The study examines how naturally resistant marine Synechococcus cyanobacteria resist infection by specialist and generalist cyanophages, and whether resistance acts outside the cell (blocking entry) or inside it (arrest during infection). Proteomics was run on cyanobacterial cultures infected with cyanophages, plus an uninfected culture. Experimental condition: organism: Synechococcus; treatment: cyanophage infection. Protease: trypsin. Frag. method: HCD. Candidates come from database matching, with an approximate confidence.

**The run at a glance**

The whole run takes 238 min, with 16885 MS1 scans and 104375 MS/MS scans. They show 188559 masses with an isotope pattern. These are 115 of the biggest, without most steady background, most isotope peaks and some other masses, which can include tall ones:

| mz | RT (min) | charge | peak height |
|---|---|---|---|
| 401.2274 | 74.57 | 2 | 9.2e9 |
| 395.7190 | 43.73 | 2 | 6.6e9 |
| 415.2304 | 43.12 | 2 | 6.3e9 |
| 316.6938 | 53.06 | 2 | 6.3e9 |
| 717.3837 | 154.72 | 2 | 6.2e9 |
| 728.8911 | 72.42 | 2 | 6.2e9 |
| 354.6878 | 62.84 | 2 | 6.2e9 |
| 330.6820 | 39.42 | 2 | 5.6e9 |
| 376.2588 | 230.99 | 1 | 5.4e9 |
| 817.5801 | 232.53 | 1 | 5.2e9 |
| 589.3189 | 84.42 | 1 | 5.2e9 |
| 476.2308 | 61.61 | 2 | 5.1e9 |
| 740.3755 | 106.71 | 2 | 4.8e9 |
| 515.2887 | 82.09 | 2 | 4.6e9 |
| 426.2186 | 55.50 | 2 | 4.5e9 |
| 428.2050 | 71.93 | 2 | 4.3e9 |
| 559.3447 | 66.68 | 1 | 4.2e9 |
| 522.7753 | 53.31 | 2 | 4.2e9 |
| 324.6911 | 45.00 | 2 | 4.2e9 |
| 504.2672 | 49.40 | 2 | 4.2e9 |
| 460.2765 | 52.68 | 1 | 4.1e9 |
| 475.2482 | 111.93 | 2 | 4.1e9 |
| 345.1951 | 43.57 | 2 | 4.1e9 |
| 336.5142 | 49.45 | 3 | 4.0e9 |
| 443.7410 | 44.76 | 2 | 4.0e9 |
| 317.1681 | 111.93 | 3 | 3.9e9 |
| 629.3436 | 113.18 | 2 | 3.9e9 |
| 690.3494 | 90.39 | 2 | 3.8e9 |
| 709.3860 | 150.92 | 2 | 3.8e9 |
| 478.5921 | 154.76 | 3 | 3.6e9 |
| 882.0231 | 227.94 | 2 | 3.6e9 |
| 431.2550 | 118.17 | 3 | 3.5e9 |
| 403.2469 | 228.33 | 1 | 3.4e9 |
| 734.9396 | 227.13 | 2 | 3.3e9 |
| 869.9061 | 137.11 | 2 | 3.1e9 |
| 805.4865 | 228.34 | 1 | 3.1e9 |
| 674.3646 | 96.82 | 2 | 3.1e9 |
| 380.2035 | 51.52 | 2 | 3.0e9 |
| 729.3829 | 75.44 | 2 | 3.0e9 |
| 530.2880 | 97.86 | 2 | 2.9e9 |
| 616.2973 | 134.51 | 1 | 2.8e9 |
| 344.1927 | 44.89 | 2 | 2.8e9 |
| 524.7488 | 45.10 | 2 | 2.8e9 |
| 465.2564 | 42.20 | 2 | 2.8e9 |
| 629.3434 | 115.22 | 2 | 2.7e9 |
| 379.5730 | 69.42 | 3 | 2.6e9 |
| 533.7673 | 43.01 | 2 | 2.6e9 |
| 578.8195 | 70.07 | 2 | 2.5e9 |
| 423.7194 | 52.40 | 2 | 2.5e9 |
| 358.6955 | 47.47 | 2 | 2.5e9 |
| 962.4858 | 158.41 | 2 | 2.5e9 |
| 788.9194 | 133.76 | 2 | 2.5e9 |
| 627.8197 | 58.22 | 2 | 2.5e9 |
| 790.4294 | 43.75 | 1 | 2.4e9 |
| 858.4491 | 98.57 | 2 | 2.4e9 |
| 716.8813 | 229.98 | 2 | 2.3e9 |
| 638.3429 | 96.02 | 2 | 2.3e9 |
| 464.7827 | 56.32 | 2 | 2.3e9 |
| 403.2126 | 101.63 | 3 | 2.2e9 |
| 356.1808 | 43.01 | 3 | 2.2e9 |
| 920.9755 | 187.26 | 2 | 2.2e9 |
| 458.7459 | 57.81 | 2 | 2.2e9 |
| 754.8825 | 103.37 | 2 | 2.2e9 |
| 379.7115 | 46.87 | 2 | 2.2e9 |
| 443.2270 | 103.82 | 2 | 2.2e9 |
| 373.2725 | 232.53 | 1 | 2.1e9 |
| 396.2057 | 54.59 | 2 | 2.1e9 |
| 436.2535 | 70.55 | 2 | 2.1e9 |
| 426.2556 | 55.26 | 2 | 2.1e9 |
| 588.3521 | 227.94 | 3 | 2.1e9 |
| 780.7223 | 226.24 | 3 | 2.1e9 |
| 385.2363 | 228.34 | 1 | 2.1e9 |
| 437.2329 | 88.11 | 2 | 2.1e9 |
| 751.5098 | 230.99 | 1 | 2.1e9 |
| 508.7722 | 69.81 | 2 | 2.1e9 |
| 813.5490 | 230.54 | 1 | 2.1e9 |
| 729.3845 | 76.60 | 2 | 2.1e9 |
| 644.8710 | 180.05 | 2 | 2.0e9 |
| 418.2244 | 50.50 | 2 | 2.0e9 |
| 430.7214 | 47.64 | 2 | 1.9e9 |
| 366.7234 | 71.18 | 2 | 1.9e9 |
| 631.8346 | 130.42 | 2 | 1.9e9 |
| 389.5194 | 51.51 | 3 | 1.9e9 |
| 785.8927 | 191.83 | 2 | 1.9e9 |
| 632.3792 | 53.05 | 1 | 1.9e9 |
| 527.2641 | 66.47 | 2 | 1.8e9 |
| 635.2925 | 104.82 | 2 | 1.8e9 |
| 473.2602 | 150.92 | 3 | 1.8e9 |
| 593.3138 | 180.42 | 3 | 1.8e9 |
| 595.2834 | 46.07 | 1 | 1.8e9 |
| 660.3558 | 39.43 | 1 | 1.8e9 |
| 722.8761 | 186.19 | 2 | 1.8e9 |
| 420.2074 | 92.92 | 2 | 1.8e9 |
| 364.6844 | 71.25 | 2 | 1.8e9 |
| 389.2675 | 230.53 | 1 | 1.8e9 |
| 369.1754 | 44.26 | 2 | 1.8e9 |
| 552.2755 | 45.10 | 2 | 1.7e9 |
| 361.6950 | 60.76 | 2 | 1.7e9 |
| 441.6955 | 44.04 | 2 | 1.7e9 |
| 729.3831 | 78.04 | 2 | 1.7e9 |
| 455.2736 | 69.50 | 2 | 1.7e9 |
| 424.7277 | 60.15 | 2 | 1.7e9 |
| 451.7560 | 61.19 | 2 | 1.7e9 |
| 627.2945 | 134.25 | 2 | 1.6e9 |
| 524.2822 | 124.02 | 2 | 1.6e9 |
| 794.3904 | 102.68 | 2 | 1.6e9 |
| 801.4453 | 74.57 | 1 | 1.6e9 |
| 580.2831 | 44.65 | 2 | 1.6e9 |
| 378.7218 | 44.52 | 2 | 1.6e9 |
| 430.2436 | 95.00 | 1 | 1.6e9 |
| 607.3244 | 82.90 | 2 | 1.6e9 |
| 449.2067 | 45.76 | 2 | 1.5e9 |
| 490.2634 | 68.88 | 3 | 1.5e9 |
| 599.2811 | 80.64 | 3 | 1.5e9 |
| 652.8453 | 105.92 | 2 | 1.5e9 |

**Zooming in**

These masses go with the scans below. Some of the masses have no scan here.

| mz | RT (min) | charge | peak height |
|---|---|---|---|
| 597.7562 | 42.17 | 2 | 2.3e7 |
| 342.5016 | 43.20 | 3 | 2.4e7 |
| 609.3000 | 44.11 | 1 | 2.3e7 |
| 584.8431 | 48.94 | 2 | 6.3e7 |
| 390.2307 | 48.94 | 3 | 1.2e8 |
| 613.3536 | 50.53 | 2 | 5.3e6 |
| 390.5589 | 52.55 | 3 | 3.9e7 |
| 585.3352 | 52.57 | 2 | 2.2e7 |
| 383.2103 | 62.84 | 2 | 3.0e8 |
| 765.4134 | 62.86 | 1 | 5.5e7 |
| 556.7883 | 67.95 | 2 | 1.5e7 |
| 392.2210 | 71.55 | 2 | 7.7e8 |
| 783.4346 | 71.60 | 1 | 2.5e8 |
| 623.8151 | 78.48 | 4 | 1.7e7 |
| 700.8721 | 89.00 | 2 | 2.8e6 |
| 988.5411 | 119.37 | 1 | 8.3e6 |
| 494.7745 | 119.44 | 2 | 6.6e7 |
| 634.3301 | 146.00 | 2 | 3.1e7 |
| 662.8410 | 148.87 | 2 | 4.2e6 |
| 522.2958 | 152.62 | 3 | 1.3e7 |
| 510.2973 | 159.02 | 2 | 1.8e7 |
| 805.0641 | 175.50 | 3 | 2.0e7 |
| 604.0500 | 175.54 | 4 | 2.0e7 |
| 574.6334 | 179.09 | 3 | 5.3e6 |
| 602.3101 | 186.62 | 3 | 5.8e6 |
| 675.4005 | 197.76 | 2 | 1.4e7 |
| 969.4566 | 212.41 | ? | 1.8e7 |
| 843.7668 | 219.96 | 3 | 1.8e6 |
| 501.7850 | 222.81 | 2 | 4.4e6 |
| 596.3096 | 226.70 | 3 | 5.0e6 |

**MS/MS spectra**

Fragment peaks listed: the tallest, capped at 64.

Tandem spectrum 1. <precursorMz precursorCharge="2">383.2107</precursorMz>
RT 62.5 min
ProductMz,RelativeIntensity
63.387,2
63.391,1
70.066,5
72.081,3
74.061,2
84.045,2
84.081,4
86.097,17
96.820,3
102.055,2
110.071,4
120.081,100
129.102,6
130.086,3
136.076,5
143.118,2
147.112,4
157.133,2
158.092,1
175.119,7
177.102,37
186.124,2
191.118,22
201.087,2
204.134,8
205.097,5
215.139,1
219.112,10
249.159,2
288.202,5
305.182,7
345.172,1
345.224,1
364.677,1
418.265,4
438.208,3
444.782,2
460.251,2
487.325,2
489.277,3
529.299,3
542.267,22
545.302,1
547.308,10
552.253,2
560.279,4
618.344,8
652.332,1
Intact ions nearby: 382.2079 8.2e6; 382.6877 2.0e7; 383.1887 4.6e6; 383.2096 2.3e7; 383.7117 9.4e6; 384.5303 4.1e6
First choice: FAELTGK [very strong, 99%]
Assignments: {"74.06": "imm(T)", "84.05": "imm(E-18)", "84.08": "imm(K-17)", "86.10": "imm(L/I)", "102.06": "imm(E)", "120.08": "imm(F)", "129.10": "y1-18", "130.09": "y1-17", "147.11": "y1", "186.12": "y2-18", "191.12": "a2", "201.09": "internal-AE", "204.13": "y2", "215.14": "internal-LT", "219.11": "b2", "305.18": "y3", "418.27": "y4", "529.30": "y5-18", "547.31": "y5", "618.34": "y6"}

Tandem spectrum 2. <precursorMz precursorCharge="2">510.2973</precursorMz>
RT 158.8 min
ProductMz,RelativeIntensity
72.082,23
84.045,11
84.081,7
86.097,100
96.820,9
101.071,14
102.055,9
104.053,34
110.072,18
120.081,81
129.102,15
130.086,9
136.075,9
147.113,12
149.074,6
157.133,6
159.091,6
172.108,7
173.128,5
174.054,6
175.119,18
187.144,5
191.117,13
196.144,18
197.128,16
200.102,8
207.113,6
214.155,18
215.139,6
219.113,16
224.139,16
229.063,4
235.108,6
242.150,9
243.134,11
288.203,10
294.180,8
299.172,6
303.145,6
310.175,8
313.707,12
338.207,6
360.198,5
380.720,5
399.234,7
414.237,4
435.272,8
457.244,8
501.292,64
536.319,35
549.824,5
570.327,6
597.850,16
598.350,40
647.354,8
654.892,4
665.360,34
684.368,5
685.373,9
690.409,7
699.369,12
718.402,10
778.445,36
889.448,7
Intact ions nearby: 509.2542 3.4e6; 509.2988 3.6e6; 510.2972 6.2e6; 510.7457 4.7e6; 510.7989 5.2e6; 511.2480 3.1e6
First choice: QLLETFLR [very strong, 99%]
Assignments: {"84.05": "imm(E-18)", "86.10": "imm(L/I)", "101.07": "a1", "102.06": "imm(E)", "120.08": "imm(F)", "175.12": "y1", "214.16": "a2", "215.14": "internal-LE-28", "224.14": "b2-18", "242.15": "b2", "243.13": "internal-LE", "288.20": "y2", "338.21": "b3-17", "380.72": "y6-18^2", "435.27": "y3", "501.29": "prec-18^2", "536.32": "y4", "647.35": "y5-18", "665.36": "y5", "778.45": "y6"}

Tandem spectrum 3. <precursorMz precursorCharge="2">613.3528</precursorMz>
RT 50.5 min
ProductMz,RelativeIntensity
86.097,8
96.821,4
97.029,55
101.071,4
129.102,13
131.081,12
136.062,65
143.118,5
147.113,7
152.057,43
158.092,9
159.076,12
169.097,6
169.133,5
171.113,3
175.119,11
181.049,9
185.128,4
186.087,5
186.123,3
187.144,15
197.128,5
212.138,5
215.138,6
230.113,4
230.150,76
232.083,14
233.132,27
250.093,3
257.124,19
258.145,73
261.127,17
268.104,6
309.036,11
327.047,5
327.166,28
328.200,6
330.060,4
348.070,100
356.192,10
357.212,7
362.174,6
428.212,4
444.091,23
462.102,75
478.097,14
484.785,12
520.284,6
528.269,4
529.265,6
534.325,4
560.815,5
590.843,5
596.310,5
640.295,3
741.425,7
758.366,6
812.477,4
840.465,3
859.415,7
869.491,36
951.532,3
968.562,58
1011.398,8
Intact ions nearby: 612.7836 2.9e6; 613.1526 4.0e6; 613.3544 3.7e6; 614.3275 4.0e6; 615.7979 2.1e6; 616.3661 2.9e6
First choice: [Carbamidomethyl]-TVVGANNRPLK [weak, 60%]; else another sequence or form [weak, 40%]
Assignments: {"86.10": "imm(L/I)", "129.10": "y1-18", "131.08": "a1", "147.11": "y1", "159.08": "b1", "230.15": "a2", "258.15": "b2", "357.21": "b3", "484.79": "y9^2", "534.33": "y10^2", "741.43": "y6", "812.48": "y7", "869.49": "y8", "951.53": "y9-17", "968.56": "y9"}

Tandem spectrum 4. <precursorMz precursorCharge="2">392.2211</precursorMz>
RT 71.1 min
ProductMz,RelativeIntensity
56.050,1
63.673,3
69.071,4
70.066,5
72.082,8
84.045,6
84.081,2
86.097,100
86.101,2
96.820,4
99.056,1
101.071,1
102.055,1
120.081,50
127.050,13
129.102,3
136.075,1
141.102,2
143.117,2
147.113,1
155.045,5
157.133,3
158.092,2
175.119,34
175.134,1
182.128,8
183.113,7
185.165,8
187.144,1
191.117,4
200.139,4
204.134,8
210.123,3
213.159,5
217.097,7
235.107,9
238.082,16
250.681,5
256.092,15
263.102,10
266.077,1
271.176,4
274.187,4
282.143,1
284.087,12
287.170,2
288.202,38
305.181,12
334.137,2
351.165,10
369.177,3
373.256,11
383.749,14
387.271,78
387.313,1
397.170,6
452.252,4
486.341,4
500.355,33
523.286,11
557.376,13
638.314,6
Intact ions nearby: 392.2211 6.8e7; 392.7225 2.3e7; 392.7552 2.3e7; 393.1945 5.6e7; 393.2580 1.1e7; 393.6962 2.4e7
First choice: [Gln->pyro-Glu]-QVADVLR [very strong, 98%]
Assignments: {"72.08": "imm(V)", "84.05": "a1", "86.10": "imm(L/I)", "101.07": "imm(Q)", "158.09": "y1-17", "175.12": "y1", "183.11": "a2", "185.17": "internal-VL-28", "213.16": "internal-VL", "271.18": "y2-17", "282.14": "b3", "287.17": "y5^2", "288.20": "y2", "369.18": "a4", "387.27": "y3", "397.17": "b4"}

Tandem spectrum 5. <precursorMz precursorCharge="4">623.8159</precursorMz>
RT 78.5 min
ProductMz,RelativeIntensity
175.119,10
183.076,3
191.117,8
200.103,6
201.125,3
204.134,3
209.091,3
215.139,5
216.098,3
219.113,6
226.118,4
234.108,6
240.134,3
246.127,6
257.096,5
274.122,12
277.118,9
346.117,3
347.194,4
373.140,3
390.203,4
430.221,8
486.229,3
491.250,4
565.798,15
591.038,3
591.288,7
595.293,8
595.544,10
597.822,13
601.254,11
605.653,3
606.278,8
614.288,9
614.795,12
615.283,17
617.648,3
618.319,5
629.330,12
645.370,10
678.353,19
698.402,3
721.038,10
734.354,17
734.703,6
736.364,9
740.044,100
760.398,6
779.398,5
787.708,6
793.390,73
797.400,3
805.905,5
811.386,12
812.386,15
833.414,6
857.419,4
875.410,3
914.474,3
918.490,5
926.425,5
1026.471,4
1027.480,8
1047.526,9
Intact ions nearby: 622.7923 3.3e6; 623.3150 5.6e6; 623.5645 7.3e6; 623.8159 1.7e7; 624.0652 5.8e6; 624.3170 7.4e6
First choice: IC[Carbamidomethyl]GQFATRPHEPNREPGQGALR picked at isotope +1 [strong, 90%]
Assignments: {"175.12": "y1", "191.12": "internal-FA-28", "219.11": "internal-FA", "246.13": "a2", "274.12": "b2", "346.12": "internal-C[Carbamidomethyl]GQ", "595.29": "y21^4", "595.54": "y21^4 isotope", "597.82": "y11^2", "605.65": "y16^3", "606.28": "b5", "629.33": "y17^3", "678.35": "y18^3", "698.40": "y7", "721.04": "y19^3", "740.04": "y20^3", "779.40": "y14^2", "793.39": "y21^3"}

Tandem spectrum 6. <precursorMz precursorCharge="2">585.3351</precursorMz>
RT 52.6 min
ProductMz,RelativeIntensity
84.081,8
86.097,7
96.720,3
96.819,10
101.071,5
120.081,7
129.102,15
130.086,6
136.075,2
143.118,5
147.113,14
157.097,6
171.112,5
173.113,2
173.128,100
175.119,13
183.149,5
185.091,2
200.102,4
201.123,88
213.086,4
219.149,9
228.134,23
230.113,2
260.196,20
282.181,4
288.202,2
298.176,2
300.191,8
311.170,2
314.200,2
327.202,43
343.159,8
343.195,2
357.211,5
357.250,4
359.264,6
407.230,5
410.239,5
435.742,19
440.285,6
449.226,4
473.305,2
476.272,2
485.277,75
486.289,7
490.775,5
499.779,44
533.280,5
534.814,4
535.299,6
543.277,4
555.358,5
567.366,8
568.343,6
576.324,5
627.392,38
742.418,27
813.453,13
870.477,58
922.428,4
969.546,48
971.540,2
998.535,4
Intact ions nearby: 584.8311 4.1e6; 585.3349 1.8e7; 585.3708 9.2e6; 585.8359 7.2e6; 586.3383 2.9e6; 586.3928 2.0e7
First choice: TVVGAN[Deamidated]NRPLK [very strong, 99%]
Assignments: {"84.08": "imm(K-17)", "86.10": "imm(L/I)", "129.10": "y1-18", "130.09": "y1-17", "147.11": "y1", "157.10": "internal-VG", "173.13": "a2", "201.12": "b2", "228.13": "internal-VGA", "260.20": "y2", "282.18": "b3-18", "300.19": "b3", "314.20": "y5^2", "327.20": "internal-VVGA", "343.16": "internal-VGAN[Deamidated]", "357.21": "b4", "357.25": "y3", "407.23": "y7^2", "410.24": "b5-18", "435.74": "y8^2", "485.28": "y9^2", "534.81": "y10^2", "543.28": "b6", "576.32": "prec-18^2", "627.39": "y5", "742.42": "y6", "813.45": "y7", "870.48": "y8", "969.55": "y9"}

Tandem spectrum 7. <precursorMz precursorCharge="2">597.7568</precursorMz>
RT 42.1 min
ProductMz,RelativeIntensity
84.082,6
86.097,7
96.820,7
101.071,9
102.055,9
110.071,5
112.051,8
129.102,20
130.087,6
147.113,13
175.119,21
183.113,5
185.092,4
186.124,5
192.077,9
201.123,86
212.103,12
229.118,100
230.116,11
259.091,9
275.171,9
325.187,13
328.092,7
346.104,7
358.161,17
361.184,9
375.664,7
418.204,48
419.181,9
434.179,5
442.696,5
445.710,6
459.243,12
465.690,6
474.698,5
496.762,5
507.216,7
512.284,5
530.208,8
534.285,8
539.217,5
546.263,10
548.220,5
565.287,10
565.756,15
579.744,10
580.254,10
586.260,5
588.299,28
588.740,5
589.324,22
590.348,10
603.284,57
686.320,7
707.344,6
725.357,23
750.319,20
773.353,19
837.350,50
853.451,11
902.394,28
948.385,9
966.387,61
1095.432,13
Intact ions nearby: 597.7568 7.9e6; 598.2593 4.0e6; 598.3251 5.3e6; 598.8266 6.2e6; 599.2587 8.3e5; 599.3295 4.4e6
First choice: VEESM[Oxidation]GQGGER [very strong, 99%]
Assignments: {"101.07": "imm(Q)", "102.06": "imm(E)", "175.12": "y1", "201.12": "a2", "229.12": "b2", "259.09": "internal-EE", "358.16": "b3", "361.18": "y3", "375.66": "y7^2", "418.20": "y4", "419.18": "y8^2", "474.70": "y9-18^2", "539.22": "y10-18^2", "546.26": "y5", "548.22": "y10^2", "565.76": "prec-64^2", "586.26": "y6-17", "603.28": "y6", "686.32": "y7-64", "750.32": "y7", "773.35": "y8-64", "837.35": "y8", "902.39": "y9-64", "948.39": "y9-18", "966.39": "y9", "1095.43": "y10"}

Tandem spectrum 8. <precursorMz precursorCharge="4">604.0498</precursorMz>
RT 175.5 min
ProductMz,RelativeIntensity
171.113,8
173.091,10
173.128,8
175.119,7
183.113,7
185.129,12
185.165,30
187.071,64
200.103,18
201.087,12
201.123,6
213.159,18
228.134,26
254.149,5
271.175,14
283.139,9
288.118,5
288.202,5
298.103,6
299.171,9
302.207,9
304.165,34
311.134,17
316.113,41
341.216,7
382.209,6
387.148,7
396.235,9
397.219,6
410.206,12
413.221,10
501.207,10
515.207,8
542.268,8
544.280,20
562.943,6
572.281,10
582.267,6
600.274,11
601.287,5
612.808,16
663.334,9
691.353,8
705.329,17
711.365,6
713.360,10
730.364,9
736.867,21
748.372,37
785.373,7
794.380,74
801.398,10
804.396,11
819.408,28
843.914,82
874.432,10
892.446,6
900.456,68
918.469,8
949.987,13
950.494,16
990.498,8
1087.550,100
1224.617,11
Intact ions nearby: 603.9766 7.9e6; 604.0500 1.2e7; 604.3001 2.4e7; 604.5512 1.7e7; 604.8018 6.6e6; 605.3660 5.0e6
First choice: DAEAGAVLVDFTHPSVVYEHTR [very strong, 99%]
Assignments: {"171.11": "internal-AV", "173.09": "internal-AE-28", "175.12": "y1", "185.17": "internal-VL-28", "187.07": "b2", "200.10": "internal-AGA", "201.09": "internal-AE", "213.16": "internal-VL", "228.13": "internal-GAV", "288.12": "a3", "298.10": "b3-18", "299.17": "internal-AGAV", "316.11": "b3", "341.22": "internal-GAVL", "387.15": "b4", "413.22": "y3", "501.21": "internal-DFTH", "515.21": "b6", "542.27": "y4", "544.28": "y9^2", "562.94": "y14^3", "612.81": "y10^2", "663.33": "y11^2", "705.33": "y5", "736.87": "y12^2", "785.37": "y13-18^2", "794.38": "y13^2", "804.40": "y6", "843.91": "y14^2", "900.46": "y15^2", "949.99": "y16^2", "950.49": "y16^2 isotope", "990.50": "y8", "1087.55": "y9", "1224.62": "y10"}

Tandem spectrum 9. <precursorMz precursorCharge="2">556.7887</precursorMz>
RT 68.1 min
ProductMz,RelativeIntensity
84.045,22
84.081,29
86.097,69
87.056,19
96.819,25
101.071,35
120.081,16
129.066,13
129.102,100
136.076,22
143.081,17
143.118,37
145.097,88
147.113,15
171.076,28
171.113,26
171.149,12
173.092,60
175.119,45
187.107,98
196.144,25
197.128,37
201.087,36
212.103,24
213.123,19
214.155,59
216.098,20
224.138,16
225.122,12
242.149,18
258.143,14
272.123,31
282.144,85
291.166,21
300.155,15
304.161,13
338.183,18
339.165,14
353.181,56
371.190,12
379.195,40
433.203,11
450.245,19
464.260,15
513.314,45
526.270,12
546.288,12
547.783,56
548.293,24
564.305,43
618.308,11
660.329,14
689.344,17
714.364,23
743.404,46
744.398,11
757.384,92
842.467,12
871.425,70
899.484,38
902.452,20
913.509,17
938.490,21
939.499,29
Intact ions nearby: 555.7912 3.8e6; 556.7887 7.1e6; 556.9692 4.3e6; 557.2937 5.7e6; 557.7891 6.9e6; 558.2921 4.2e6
First choice: QINPNIEER [very strong, 99%]
Assignments: {"84.05": "imm(E-18)", "86.10": "imm(L/I)", "87.06": "imm(N)", "101.07": "a1", "175.12": "y1", "214.16": "a2", "224.14": "b2-18", "225.12": "b2-17", "242.15": "b2", "304.16": "y2", "338.18": "b3-18", "339.17": "b3-17", "379.20": "y6^2", "433.20": "y3", "546.29": "y4", "547.78": "prec-18^2", "660.33": "y5", "757.38": "y6", "871.43": "y7"}

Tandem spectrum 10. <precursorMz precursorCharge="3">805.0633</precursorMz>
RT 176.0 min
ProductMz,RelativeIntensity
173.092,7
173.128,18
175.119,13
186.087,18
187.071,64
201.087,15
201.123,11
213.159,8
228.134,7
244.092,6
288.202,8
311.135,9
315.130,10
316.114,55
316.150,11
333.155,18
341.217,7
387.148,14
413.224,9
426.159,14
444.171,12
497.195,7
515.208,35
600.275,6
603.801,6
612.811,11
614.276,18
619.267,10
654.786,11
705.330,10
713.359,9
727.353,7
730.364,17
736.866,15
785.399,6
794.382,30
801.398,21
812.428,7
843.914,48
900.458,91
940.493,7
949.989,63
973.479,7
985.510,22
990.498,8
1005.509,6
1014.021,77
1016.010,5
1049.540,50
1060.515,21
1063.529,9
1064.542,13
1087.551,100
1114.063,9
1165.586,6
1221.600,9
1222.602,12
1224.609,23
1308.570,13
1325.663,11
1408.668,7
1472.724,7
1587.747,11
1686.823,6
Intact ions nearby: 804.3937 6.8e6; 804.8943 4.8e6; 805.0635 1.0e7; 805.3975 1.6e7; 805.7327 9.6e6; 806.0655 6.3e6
Same neutral mass as scan 8, in a different charge state and at about the same time. Shared peaks include scan 8's y9, y10, y10^2, y12^2, y13^2, y14^2, y15^2 and y16^2.
First choice: DAEAGAVLVDFTHPSVVYEHTR [very strong, 99%]
Assignments: {"173.09": "internal-AE-28", "175.12": "y1", "187.07": "b2", "201.09": "internal-AE", "213.16": "internal-VL", "228.13": "internal-GAV", "316.11": "b3", "341.22": "internal-GAVL", "387.15": "b4", "413.22": "y3", "426.16": "b5-18", "444.17": "b5", "497.20": "b6-18", "515.21": "b6", "603.80": "y10-18^2", "612.81": "y10^2", "614.28": "b7", "705.33": "y5", "727.35": "b8", "736.87": "y12^2", "794.38": "y13^2", "843.91": "y14^2", "900.46": "y15^2", "949.99": "y16^2", "973.48": "y8-17", "985.51": "y17^2", "990.50": "y8", "1005.51": "y18-17^2", "1014.02": "y18^2", "1049.54": "y19^2", "1060.52": "b20-18^2", "1087.55": "y9", "1114.06": "y20^2", "1224.61": "y10", "1325.66": "y11", "1472.72": "y12", "1587.75": "y13", "1686.82": "y14"}

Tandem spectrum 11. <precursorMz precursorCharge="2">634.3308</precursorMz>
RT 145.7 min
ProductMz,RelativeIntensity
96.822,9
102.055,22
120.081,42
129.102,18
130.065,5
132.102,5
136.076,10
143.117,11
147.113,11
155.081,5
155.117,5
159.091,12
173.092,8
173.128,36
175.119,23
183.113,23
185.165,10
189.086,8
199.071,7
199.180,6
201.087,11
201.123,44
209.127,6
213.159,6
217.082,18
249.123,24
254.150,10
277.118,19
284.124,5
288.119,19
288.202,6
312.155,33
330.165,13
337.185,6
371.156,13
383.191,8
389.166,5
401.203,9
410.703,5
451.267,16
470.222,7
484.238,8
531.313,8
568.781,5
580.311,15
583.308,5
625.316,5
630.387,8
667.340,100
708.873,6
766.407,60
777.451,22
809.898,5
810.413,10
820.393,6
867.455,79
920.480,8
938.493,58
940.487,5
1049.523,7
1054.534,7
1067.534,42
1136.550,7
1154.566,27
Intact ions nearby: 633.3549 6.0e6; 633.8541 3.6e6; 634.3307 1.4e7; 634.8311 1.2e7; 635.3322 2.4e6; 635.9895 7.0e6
First choice: LSEATVSEYLR [very strong, 99%]
Assignments: {"102.06": "imm(E)", "136.08": "imm(Y)", "155.08": "internal-AT-18", "173.09": "internal-AT", "173.13": "a2", "175.12": "y1", "183.11": "b2-18", "189.09": "internal-SE-28", "199.07": "internal-SE-18", "201.09": "internal-EA", "201.12": "b2", "217.08": "internal-SE", "288.12": "internal-SEA", "288.20": "y2", "312.16": "b3-18", "330.17": "b3", "383.19": "b4-18", "389.17": "internal-SEAT", "401.20": "b4", "451.27": "y3", "484.24": "b5-18", "568.78": "y10-18^2", "580.31": "y4", "583.31": "b6-18", "667.34": "y5", "766.41": "y6", "867.46": "y7", "920.48": "y8-18", "938.49": "y8", "1049.52": "y9-18", "1067.53": "y9", "1136.55": "y10-18", "1154.57": "y10"}

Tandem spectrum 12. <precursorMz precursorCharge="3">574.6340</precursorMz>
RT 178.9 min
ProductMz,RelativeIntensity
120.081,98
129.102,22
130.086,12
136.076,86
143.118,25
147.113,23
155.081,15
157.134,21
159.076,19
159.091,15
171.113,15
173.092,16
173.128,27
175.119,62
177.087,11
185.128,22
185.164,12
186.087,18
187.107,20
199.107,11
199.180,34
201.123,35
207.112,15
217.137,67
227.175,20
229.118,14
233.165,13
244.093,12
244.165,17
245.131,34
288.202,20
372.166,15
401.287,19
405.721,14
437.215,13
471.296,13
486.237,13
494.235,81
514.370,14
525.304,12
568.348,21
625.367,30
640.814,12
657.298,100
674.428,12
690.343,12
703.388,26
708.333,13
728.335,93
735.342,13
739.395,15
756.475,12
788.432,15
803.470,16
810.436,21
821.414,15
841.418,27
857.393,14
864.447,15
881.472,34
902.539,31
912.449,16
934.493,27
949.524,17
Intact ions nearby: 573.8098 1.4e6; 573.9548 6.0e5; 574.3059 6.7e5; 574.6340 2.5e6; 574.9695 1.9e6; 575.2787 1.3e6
First choice: ILNEPTAAALAYGFDR [very strong, 99%]
Assignments: {"120.08": "imm(F)", "136.08": "imm(Y)", "155.08": "internal-TA-18", "157.13": "internal-AL-28", "171.11": "internal-PT-28", "173.09": "internal-TA", "175.12": "y1", "185.13": "internal-AL", "199.11": "internal-PT", "199.18": "a2", "227.18": "b2", "244.09": "internal-NE", "437.22": "y3", "494.24": "y4", "525.30": "internal-PTAAAL", "657.30": "y5", "728.34": "y6", "739.40": "b7", "810.44": "b8", "841.42": "y7", "864.45": "b9-17", "881.47": "b9", "912.45": "y8"}

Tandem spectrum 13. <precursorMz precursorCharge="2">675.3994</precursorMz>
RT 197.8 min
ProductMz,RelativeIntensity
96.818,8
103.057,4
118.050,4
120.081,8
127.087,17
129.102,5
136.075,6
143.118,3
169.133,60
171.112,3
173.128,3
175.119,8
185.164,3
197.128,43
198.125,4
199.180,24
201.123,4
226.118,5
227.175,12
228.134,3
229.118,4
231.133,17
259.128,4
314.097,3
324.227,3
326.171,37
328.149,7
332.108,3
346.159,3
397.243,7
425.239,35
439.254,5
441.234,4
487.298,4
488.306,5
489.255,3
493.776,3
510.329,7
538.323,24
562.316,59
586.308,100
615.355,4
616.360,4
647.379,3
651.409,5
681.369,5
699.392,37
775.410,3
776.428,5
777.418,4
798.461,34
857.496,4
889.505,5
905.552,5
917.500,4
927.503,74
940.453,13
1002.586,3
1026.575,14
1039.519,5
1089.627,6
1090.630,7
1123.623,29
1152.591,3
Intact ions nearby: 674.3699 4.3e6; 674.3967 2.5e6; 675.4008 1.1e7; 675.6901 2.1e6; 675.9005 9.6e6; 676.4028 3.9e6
First choice: LLPVEVLPGAWR [very strong, 99%]
Assignments: {"169.13": "internal-PV-28", "175.12": "y1", "197.13": "internal-PV", "199.18": "a2", "201.12": "internal-VE-28", "226.12": "internal-PGA", "227.18": "b2", "229.12": "internal-VE", "324.23": "b3", "326.17": "internal-PVE", "425.24": "internal-PVEV", "439.25": "internal-LPVE", "489.26": "y4", "538.32": "internal-PVEVL", "562.32": "y10^2", "586.31": "y5", "651.41": "b6", "699.39": "y6", "798.46": "y7", "927.50": "y8", "1026.58": "y9", "1123.62": "y10"}

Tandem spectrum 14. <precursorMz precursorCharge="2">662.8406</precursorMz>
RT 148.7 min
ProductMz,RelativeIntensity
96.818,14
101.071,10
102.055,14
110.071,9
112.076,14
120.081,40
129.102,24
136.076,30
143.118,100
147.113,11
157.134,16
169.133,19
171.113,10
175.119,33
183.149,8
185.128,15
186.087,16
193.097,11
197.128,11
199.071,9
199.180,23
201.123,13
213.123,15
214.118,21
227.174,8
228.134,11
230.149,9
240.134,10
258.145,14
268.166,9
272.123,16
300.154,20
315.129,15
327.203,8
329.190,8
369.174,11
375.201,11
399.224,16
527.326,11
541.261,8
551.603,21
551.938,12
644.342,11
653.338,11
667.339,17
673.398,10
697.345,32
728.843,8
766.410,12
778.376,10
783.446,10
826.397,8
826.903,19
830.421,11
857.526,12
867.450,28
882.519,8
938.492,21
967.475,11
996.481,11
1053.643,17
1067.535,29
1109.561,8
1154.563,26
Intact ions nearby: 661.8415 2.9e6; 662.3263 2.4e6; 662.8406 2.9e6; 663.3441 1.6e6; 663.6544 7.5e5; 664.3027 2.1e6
Against scan 11, this peptide measures about 57.02 Da heavier. Recurring here: that scan's y1, y5, y6, y7, y8, y9 and y10. Shifted by that mass: scan 11's b2 to 258.15.
First choice: [Carbamidomethyl]-LSEATVSEYLR [strong, 85%]; else another sequence or form [very weak, 15%]
Assignments: {"102.06": "imm(E)", "136.08": "imm(Y)", "143.12": "a1", "171.11": "b1", "175.12": "y1", "230.15": "a2", "240.13": "b2-18", "258.15": "b2", "369.17": "b3-18", "541.26": "b5-18", "667.34": "y5", "766.41": "y6", "867.45": "y7", "938.49": "y8", "1067.54": "y9", "1154.56": "y10"}

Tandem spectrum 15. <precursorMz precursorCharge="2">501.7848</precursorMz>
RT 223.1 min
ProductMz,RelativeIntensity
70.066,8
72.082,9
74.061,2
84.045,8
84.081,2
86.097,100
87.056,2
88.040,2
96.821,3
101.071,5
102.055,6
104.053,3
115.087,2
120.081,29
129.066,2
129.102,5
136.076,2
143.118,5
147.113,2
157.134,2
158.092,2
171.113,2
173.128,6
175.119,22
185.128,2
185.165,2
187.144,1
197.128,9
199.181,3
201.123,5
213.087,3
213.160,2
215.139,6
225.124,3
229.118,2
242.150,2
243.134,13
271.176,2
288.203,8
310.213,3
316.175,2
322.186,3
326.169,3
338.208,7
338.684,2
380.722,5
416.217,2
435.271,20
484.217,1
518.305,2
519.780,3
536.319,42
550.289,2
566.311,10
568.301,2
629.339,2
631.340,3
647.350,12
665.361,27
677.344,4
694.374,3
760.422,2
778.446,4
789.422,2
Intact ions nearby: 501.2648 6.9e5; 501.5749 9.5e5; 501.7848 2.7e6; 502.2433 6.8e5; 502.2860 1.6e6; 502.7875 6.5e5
Relative to scan 2, the neutral mass is about 17.02 Da lighter. Recurring here: scan 2's y1, y2, y3, y4, y5 and y6. Moved by the same mass: that scan's b2 to 225.12.
First choice: [Gln->pyro-Glu]-QLLETFLR [very strong, 99%]
Assignments: {"74.06": "imm(T)", "84.05": "a1", "86.10": "imm(L/I)", "101.07": "imm(Q)", "102.06": "imm(E)", "120.08": "imm(F)", "158.09": "y1-17", "175.12": "y1", "197.13": "a2", "215.14": "internal-LE-28", "225.12": "b2", "243.13": "internal-LE", "271.18": "y2-17", "288.20": "y2", "310.21": "a3", "338.21": "b3", "380.72": "y6-18^2", "435.27": "y3", "518.31": "y4-18", "536.32": "y4", "550.29": "b5-18", "568.30": "b5", "647.35": "y5-18", "665.36": "y5", "778.45": "y6"}

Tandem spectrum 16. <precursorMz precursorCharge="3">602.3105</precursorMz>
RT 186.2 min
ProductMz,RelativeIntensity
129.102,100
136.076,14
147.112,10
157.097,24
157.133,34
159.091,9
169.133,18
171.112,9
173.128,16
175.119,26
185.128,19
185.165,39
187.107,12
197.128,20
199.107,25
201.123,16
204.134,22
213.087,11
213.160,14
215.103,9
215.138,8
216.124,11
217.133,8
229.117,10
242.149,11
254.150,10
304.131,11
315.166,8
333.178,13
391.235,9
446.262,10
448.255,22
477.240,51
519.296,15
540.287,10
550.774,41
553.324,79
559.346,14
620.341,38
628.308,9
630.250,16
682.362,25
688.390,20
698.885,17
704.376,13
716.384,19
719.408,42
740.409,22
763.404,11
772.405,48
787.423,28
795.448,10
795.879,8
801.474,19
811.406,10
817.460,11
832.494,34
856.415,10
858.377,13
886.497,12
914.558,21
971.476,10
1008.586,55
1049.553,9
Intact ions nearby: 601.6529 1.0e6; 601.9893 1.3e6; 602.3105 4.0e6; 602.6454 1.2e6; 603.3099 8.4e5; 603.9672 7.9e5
First choice: M[Oxidation]SHISTGGGASLELLEGK picked at isotope +2 [strong, 90%]
Assignments: {"129.10": "y1-18", "147.11": "y1", "187.11": "y2-17", "204.13": "y2", "315.17": "y3-18", "333.18": "y3", "446.26": "y4", "559.35": "y5", "688.39": "y6", "716.38": "y15^2", "801.47": "y7"}

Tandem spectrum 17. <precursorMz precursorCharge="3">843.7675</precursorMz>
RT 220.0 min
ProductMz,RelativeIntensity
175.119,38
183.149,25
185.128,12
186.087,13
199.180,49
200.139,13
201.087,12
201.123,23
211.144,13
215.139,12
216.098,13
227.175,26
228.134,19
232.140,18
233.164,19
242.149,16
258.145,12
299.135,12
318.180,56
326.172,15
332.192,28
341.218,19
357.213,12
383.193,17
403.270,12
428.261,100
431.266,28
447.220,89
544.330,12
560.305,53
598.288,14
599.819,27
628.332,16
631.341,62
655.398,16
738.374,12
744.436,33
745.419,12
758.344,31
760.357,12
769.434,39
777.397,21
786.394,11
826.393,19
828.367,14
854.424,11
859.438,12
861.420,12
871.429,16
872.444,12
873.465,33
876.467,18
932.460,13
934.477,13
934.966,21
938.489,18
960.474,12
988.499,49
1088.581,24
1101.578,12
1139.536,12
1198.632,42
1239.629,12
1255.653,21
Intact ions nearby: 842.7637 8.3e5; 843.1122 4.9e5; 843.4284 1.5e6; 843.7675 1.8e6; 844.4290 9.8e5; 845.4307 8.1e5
First choice: not identified

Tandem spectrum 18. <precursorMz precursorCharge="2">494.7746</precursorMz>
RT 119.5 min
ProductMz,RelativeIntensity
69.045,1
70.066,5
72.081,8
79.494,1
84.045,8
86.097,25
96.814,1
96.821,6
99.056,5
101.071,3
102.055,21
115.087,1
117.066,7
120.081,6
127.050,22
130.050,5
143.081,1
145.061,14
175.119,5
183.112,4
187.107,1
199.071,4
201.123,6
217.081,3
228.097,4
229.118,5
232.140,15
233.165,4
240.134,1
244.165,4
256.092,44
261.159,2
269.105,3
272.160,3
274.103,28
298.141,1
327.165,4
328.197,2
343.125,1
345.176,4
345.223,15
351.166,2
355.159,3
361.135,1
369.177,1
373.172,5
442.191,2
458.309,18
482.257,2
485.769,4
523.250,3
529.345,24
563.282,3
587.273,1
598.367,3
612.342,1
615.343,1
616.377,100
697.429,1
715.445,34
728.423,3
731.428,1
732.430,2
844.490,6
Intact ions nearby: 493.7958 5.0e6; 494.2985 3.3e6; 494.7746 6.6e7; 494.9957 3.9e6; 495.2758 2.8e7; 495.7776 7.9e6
First choice: GSEVSALLGR [very strong, 99%]
Assignments: {"72.08": "imm(V)", "84.05": "imm(E-18)", "86.10": "imm(L/I)", "102.06": "imm(E)", "117.07": "a2", "127.05": "b2-18", "145.06": "b2", "175.12": "y1", "187.11": "internal-VS", "199.07": "internal-SE-18", "201.12": "internal-EV-28", "217.08": "internal-SE", "229.12": "internal-EV", "232.14": "y2", "256.09": "b3-18", "272.16": "internal-SAL", "274.10": "b3", "328.20": "y3-17", "345.18": "a4", "345.22": "y3", "355.16": "b4-18", "373.17": "b4", "442.19": "b5-18", "458.31": "y4", "485.77": "prec-18^2", "529.35": "y5", "598.37": "y6-18", "616.38": "y6", "697.43": "y7-18", "715.45": "y7", "844.49": "y8"}

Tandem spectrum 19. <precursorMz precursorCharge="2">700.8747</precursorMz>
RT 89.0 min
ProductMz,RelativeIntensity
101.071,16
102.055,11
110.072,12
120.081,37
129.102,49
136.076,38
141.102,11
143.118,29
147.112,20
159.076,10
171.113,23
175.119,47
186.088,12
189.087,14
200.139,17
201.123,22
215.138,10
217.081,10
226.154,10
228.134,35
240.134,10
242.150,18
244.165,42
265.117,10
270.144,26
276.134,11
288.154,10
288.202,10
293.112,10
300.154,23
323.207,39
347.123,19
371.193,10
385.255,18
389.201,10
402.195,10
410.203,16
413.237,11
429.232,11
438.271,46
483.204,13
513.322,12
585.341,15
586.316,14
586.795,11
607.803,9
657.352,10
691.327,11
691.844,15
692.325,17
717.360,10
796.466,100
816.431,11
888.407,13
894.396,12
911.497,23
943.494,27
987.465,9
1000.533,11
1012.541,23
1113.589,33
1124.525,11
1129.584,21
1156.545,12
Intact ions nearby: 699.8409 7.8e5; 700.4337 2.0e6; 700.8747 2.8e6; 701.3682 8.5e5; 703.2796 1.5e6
First choice: TSVTTDPSVQPLR [very strong, 99%]
Assignments: {"101.07": "imm(Q)", "175.12": "y1", "189.09": "b2", "270.14": "b3-18", "288.15": "b3", "288.20": "y2", "371.19": "b4-18", "385.26": "y3", "389.20": "b4", "438.27": "internal-VQPL", "796.47": "y7", "911.50": "y8", "1012.54": "y9", "1113.59": "y10"}

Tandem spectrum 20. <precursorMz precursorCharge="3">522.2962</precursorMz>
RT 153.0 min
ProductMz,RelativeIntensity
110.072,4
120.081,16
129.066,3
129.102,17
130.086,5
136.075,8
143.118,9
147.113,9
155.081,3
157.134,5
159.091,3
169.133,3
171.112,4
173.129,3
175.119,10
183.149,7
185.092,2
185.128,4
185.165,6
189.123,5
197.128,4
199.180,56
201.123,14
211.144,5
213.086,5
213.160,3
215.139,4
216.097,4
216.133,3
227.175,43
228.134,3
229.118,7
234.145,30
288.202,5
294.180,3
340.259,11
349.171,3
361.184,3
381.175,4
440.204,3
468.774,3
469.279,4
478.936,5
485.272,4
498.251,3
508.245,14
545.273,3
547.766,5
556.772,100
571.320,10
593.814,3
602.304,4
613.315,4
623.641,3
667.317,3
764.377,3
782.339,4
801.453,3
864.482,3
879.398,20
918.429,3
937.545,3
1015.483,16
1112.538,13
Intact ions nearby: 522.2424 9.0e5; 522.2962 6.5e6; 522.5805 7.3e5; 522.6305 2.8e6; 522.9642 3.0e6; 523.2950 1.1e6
First choice: ILLLPPGEHFVDSK [very strong, 99%]
Assignments: {"110.07": "imm(H)", "120.08": "imm(F)", "129.10": "y1-18", "130.09": "y1-17", "147.11": "y1", "155.08": "internal-PG", "183.15": "internal-LP-28", "199.18": "a2", "211.14": "internal-LP", "216.13": "y2-18", "227.18": "b2", "234.15": "y2", "340.26": "b3", "349.17": "y3", "381.18": "internal-PPGE", "508.25": "y9^2", "547.77": "y10-18^2", "556.77": "y10^2", "613.32": "y11^2", "667.32": "internal-PGEHFV", "918.43": "y8", "1015.48": "y9", "1112.54": "y10"}

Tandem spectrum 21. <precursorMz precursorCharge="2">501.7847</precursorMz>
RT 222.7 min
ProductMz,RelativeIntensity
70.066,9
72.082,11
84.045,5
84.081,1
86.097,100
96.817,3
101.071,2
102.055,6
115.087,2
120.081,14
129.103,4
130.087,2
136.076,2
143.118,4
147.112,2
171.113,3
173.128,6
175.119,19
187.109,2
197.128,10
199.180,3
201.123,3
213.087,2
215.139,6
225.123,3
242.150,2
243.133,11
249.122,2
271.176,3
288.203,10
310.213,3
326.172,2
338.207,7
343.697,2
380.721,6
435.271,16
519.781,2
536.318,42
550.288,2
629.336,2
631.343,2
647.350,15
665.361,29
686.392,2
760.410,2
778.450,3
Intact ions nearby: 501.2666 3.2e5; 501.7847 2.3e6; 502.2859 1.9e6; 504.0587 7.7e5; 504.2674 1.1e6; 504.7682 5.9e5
Same precursor as scan 15 and at about the same time. Shared peaks include that scan's b2, b3, y1, y2, y3, y4, y5 and y6.
First choice: [Gln->pyro-Glu]-QLLETFLR [very strong, 99%]
Assignments: {"84.05": "a1", "86.10": "imm(L/I)", "101.07": "imm(Q)", "102.06": "imm(E)", "120.08": "imm(F)", "175.12": "y1", "197.13": "a2", "215.14": "internal-LE-28", "225.12": "b2", "243.13": "internal-LE", "249.12": "internal-TF", "271.18": "y2-17", "288.20": "y2", "310.21": "a3", "338.21": "b3", "380.72": "y6-18^2", "435.27": "y3", "536.32": "y4", "550.29": "b5-18", "647.35": "y5-18", "665.36": "y5", "778.45": "y6"}

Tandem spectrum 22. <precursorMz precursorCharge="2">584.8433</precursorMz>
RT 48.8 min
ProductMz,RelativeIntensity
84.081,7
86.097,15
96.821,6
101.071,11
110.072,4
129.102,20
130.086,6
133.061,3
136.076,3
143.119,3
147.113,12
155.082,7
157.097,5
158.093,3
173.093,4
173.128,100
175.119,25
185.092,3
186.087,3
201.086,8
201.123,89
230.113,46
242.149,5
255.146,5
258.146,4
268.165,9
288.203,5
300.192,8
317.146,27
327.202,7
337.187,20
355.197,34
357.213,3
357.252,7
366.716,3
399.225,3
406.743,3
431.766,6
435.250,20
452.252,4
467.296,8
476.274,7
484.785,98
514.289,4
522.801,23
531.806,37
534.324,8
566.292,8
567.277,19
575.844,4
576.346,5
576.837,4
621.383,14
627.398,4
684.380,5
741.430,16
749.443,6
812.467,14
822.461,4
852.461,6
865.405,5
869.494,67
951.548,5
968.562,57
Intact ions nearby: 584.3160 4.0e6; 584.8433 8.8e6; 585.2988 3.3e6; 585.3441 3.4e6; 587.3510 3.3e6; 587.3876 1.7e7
Relative to scan 6, this peptide measures about 0.98 Da lighter. The peaks in common include scan 6's b2, b3, b4, y1, y3 and y5. Moved by the same mass, divided by the ion's charge: that scan's y6 to 741.43, y7 to 812.47, y7^2 to 406.74, y8 to 869.49, y8^2 to 435.25.
First choice: TVVGANNRPLK [very strong, 99%]
Assignments: {"84.08": "imm(K-17)", "86.10": "imm(L/I)", "129.10": "y1-18", "130.09": "y1-17", "147.11": "y1", "157.10": "internal-VG", "158.09": "internal-AN-28", "173.13": "a2", "186.09": "internal-AN", "201.12": "b2", "300.19": "b3", "327.20": "internal-VVGA", "357.21": "b4", "357.25": "y3", "406.74": "y7^2", "435.25": "y8^2", "476.27": "y9-17^2", "484.79": "y9^2", "534.32": "y10^2", "575.84": "prec-18^2", "576.35": "prec-18^2 isotope", "627.40": "y5", "741.43": "y6", "812.47": "y7", "852.46": "y8-17", "869.49": "y8", "968.56": "y9"}

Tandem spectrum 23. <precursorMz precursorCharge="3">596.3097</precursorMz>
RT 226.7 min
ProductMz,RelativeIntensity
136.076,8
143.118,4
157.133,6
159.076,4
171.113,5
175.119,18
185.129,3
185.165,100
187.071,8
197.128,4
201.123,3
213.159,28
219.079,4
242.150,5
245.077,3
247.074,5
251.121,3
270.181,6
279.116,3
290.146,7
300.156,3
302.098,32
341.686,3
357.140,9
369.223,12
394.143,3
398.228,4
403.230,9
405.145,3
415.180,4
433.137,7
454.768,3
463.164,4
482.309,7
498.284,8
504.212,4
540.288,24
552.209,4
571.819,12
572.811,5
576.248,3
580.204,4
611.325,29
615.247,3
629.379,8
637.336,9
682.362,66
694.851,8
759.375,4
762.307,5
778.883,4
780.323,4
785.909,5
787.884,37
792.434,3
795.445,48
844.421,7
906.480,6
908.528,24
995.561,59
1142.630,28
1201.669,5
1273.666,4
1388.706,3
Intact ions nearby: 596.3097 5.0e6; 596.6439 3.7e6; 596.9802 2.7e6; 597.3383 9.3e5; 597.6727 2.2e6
First choice: VLGEDMFSLIAAHLDR [very strong, 99%]
Assignments: {"143.12": "internal-LG-28", "157.13": "internal-IA-28", "159.08": "internal-GE-28", "171.11": "internal-LG", "175.12": "y1", "185.13": "internal-IA", "185.17": "a2", "187.07": "internal-GE", "201.12": "internal-SL", "213.16": "b2", "219.08": "internal-DM-28", "245.08": "internal-ED", "247.07": "internal-DM", "251.12": "internal-MF-28", "270.18": "b3", "279.12": "internal-MF", "290.15": "y2", "300.16": "internal-LGE", "302.10": "internal-GED", "341.69": "y6^2", "394.14": "internal-DMF", "398.23": "y7^2", "403.23": "y3", "415.18": "internal-LGED", "433.14": "internal-GEDM", "454.77": "y8^2", "498.28": "y9^2", "540.29": "y4", "571.82": "y10^2", "611.33": "y5", "637.34": "y11^2", "682.36": "y6", "694.85": "y12^2", "759.38": "y13^2", "778.88": "y14-18^2", "787.88": "y14^2", "795.45": "y7", "844.42": "y15^2", "908.53": "y8", "995.56": "y9", "1142.63": "y10", "1273.67": "y11", "1388.71": "y12"}

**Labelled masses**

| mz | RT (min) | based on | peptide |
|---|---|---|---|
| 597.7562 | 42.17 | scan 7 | VEESM[Oxidation]GQGGER |
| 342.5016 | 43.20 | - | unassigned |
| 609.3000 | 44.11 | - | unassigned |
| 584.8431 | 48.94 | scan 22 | TVVGANNRPLK |
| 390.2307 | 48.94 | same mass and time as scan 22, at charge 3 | TVVGANNRPLK |
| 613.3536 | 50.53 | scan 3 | [Carbamidomethyl]-TVVGANNRPLK (uncertain) |
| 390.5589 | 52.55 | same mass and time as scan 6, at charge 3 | TVVGAN[Deamidated]NRPLK |
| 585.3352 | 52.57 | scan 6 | TVVGAN[Deamidated]NRPLK |
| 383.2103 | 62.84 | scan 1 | FAELTGK |
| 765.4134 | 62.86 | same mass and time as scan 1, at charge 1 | FAELTGK |
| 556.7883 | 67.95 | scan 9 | QINPNIEER |
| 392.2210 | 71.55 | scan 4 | [Gln->pyro-Glu]-QVADVLR |
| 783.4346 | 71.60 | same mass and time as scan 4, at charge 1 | [Gln->pyro-Glu]-QVADVLR |
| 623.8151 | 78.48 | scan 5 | IC[Carbamidomethyl]GQFATRPHEPNREPGQGALR picked at isotope +1 |
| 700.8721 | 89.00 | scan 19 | TSVTTDPSVQPLR |
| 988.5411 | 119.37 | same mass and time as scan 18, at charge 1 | GSEVSALLGR |
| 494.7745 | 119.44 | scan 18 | GSEVSALLGR |
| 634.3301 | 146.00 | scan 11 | LSEATVSEYLR |
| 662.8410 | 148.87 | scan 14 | [Carbamidomethyl]-LSEATVSEYLR |
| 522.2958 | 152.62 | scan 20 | ILLLPPGEHFVDSK |
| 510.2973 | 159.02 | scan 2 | QLLETFLR |
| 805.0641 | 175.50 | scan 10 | DAEAGAVLVDFTHPSVVYEHTR |
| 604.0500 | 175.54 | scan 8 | DAEAGAVLVDFTHPSVVYEHTR |
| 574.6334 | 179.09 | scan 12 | ILNEPTAAALAYGFDR |
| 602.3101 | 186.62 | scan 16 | M[Oxidation]SHISTGGGASLELLEGK picked at isotope +2 |
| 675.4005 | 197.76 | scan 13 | LLPVEVLPGAWR |
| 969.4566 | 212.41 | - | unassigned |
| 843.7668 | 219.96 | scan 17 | unassigned |
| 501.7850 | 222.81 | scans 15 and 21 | [Gln->pyro-Glu]-QLLETFLR |
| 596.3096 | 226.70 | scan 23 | VLGEDMFSLIAAHLDR |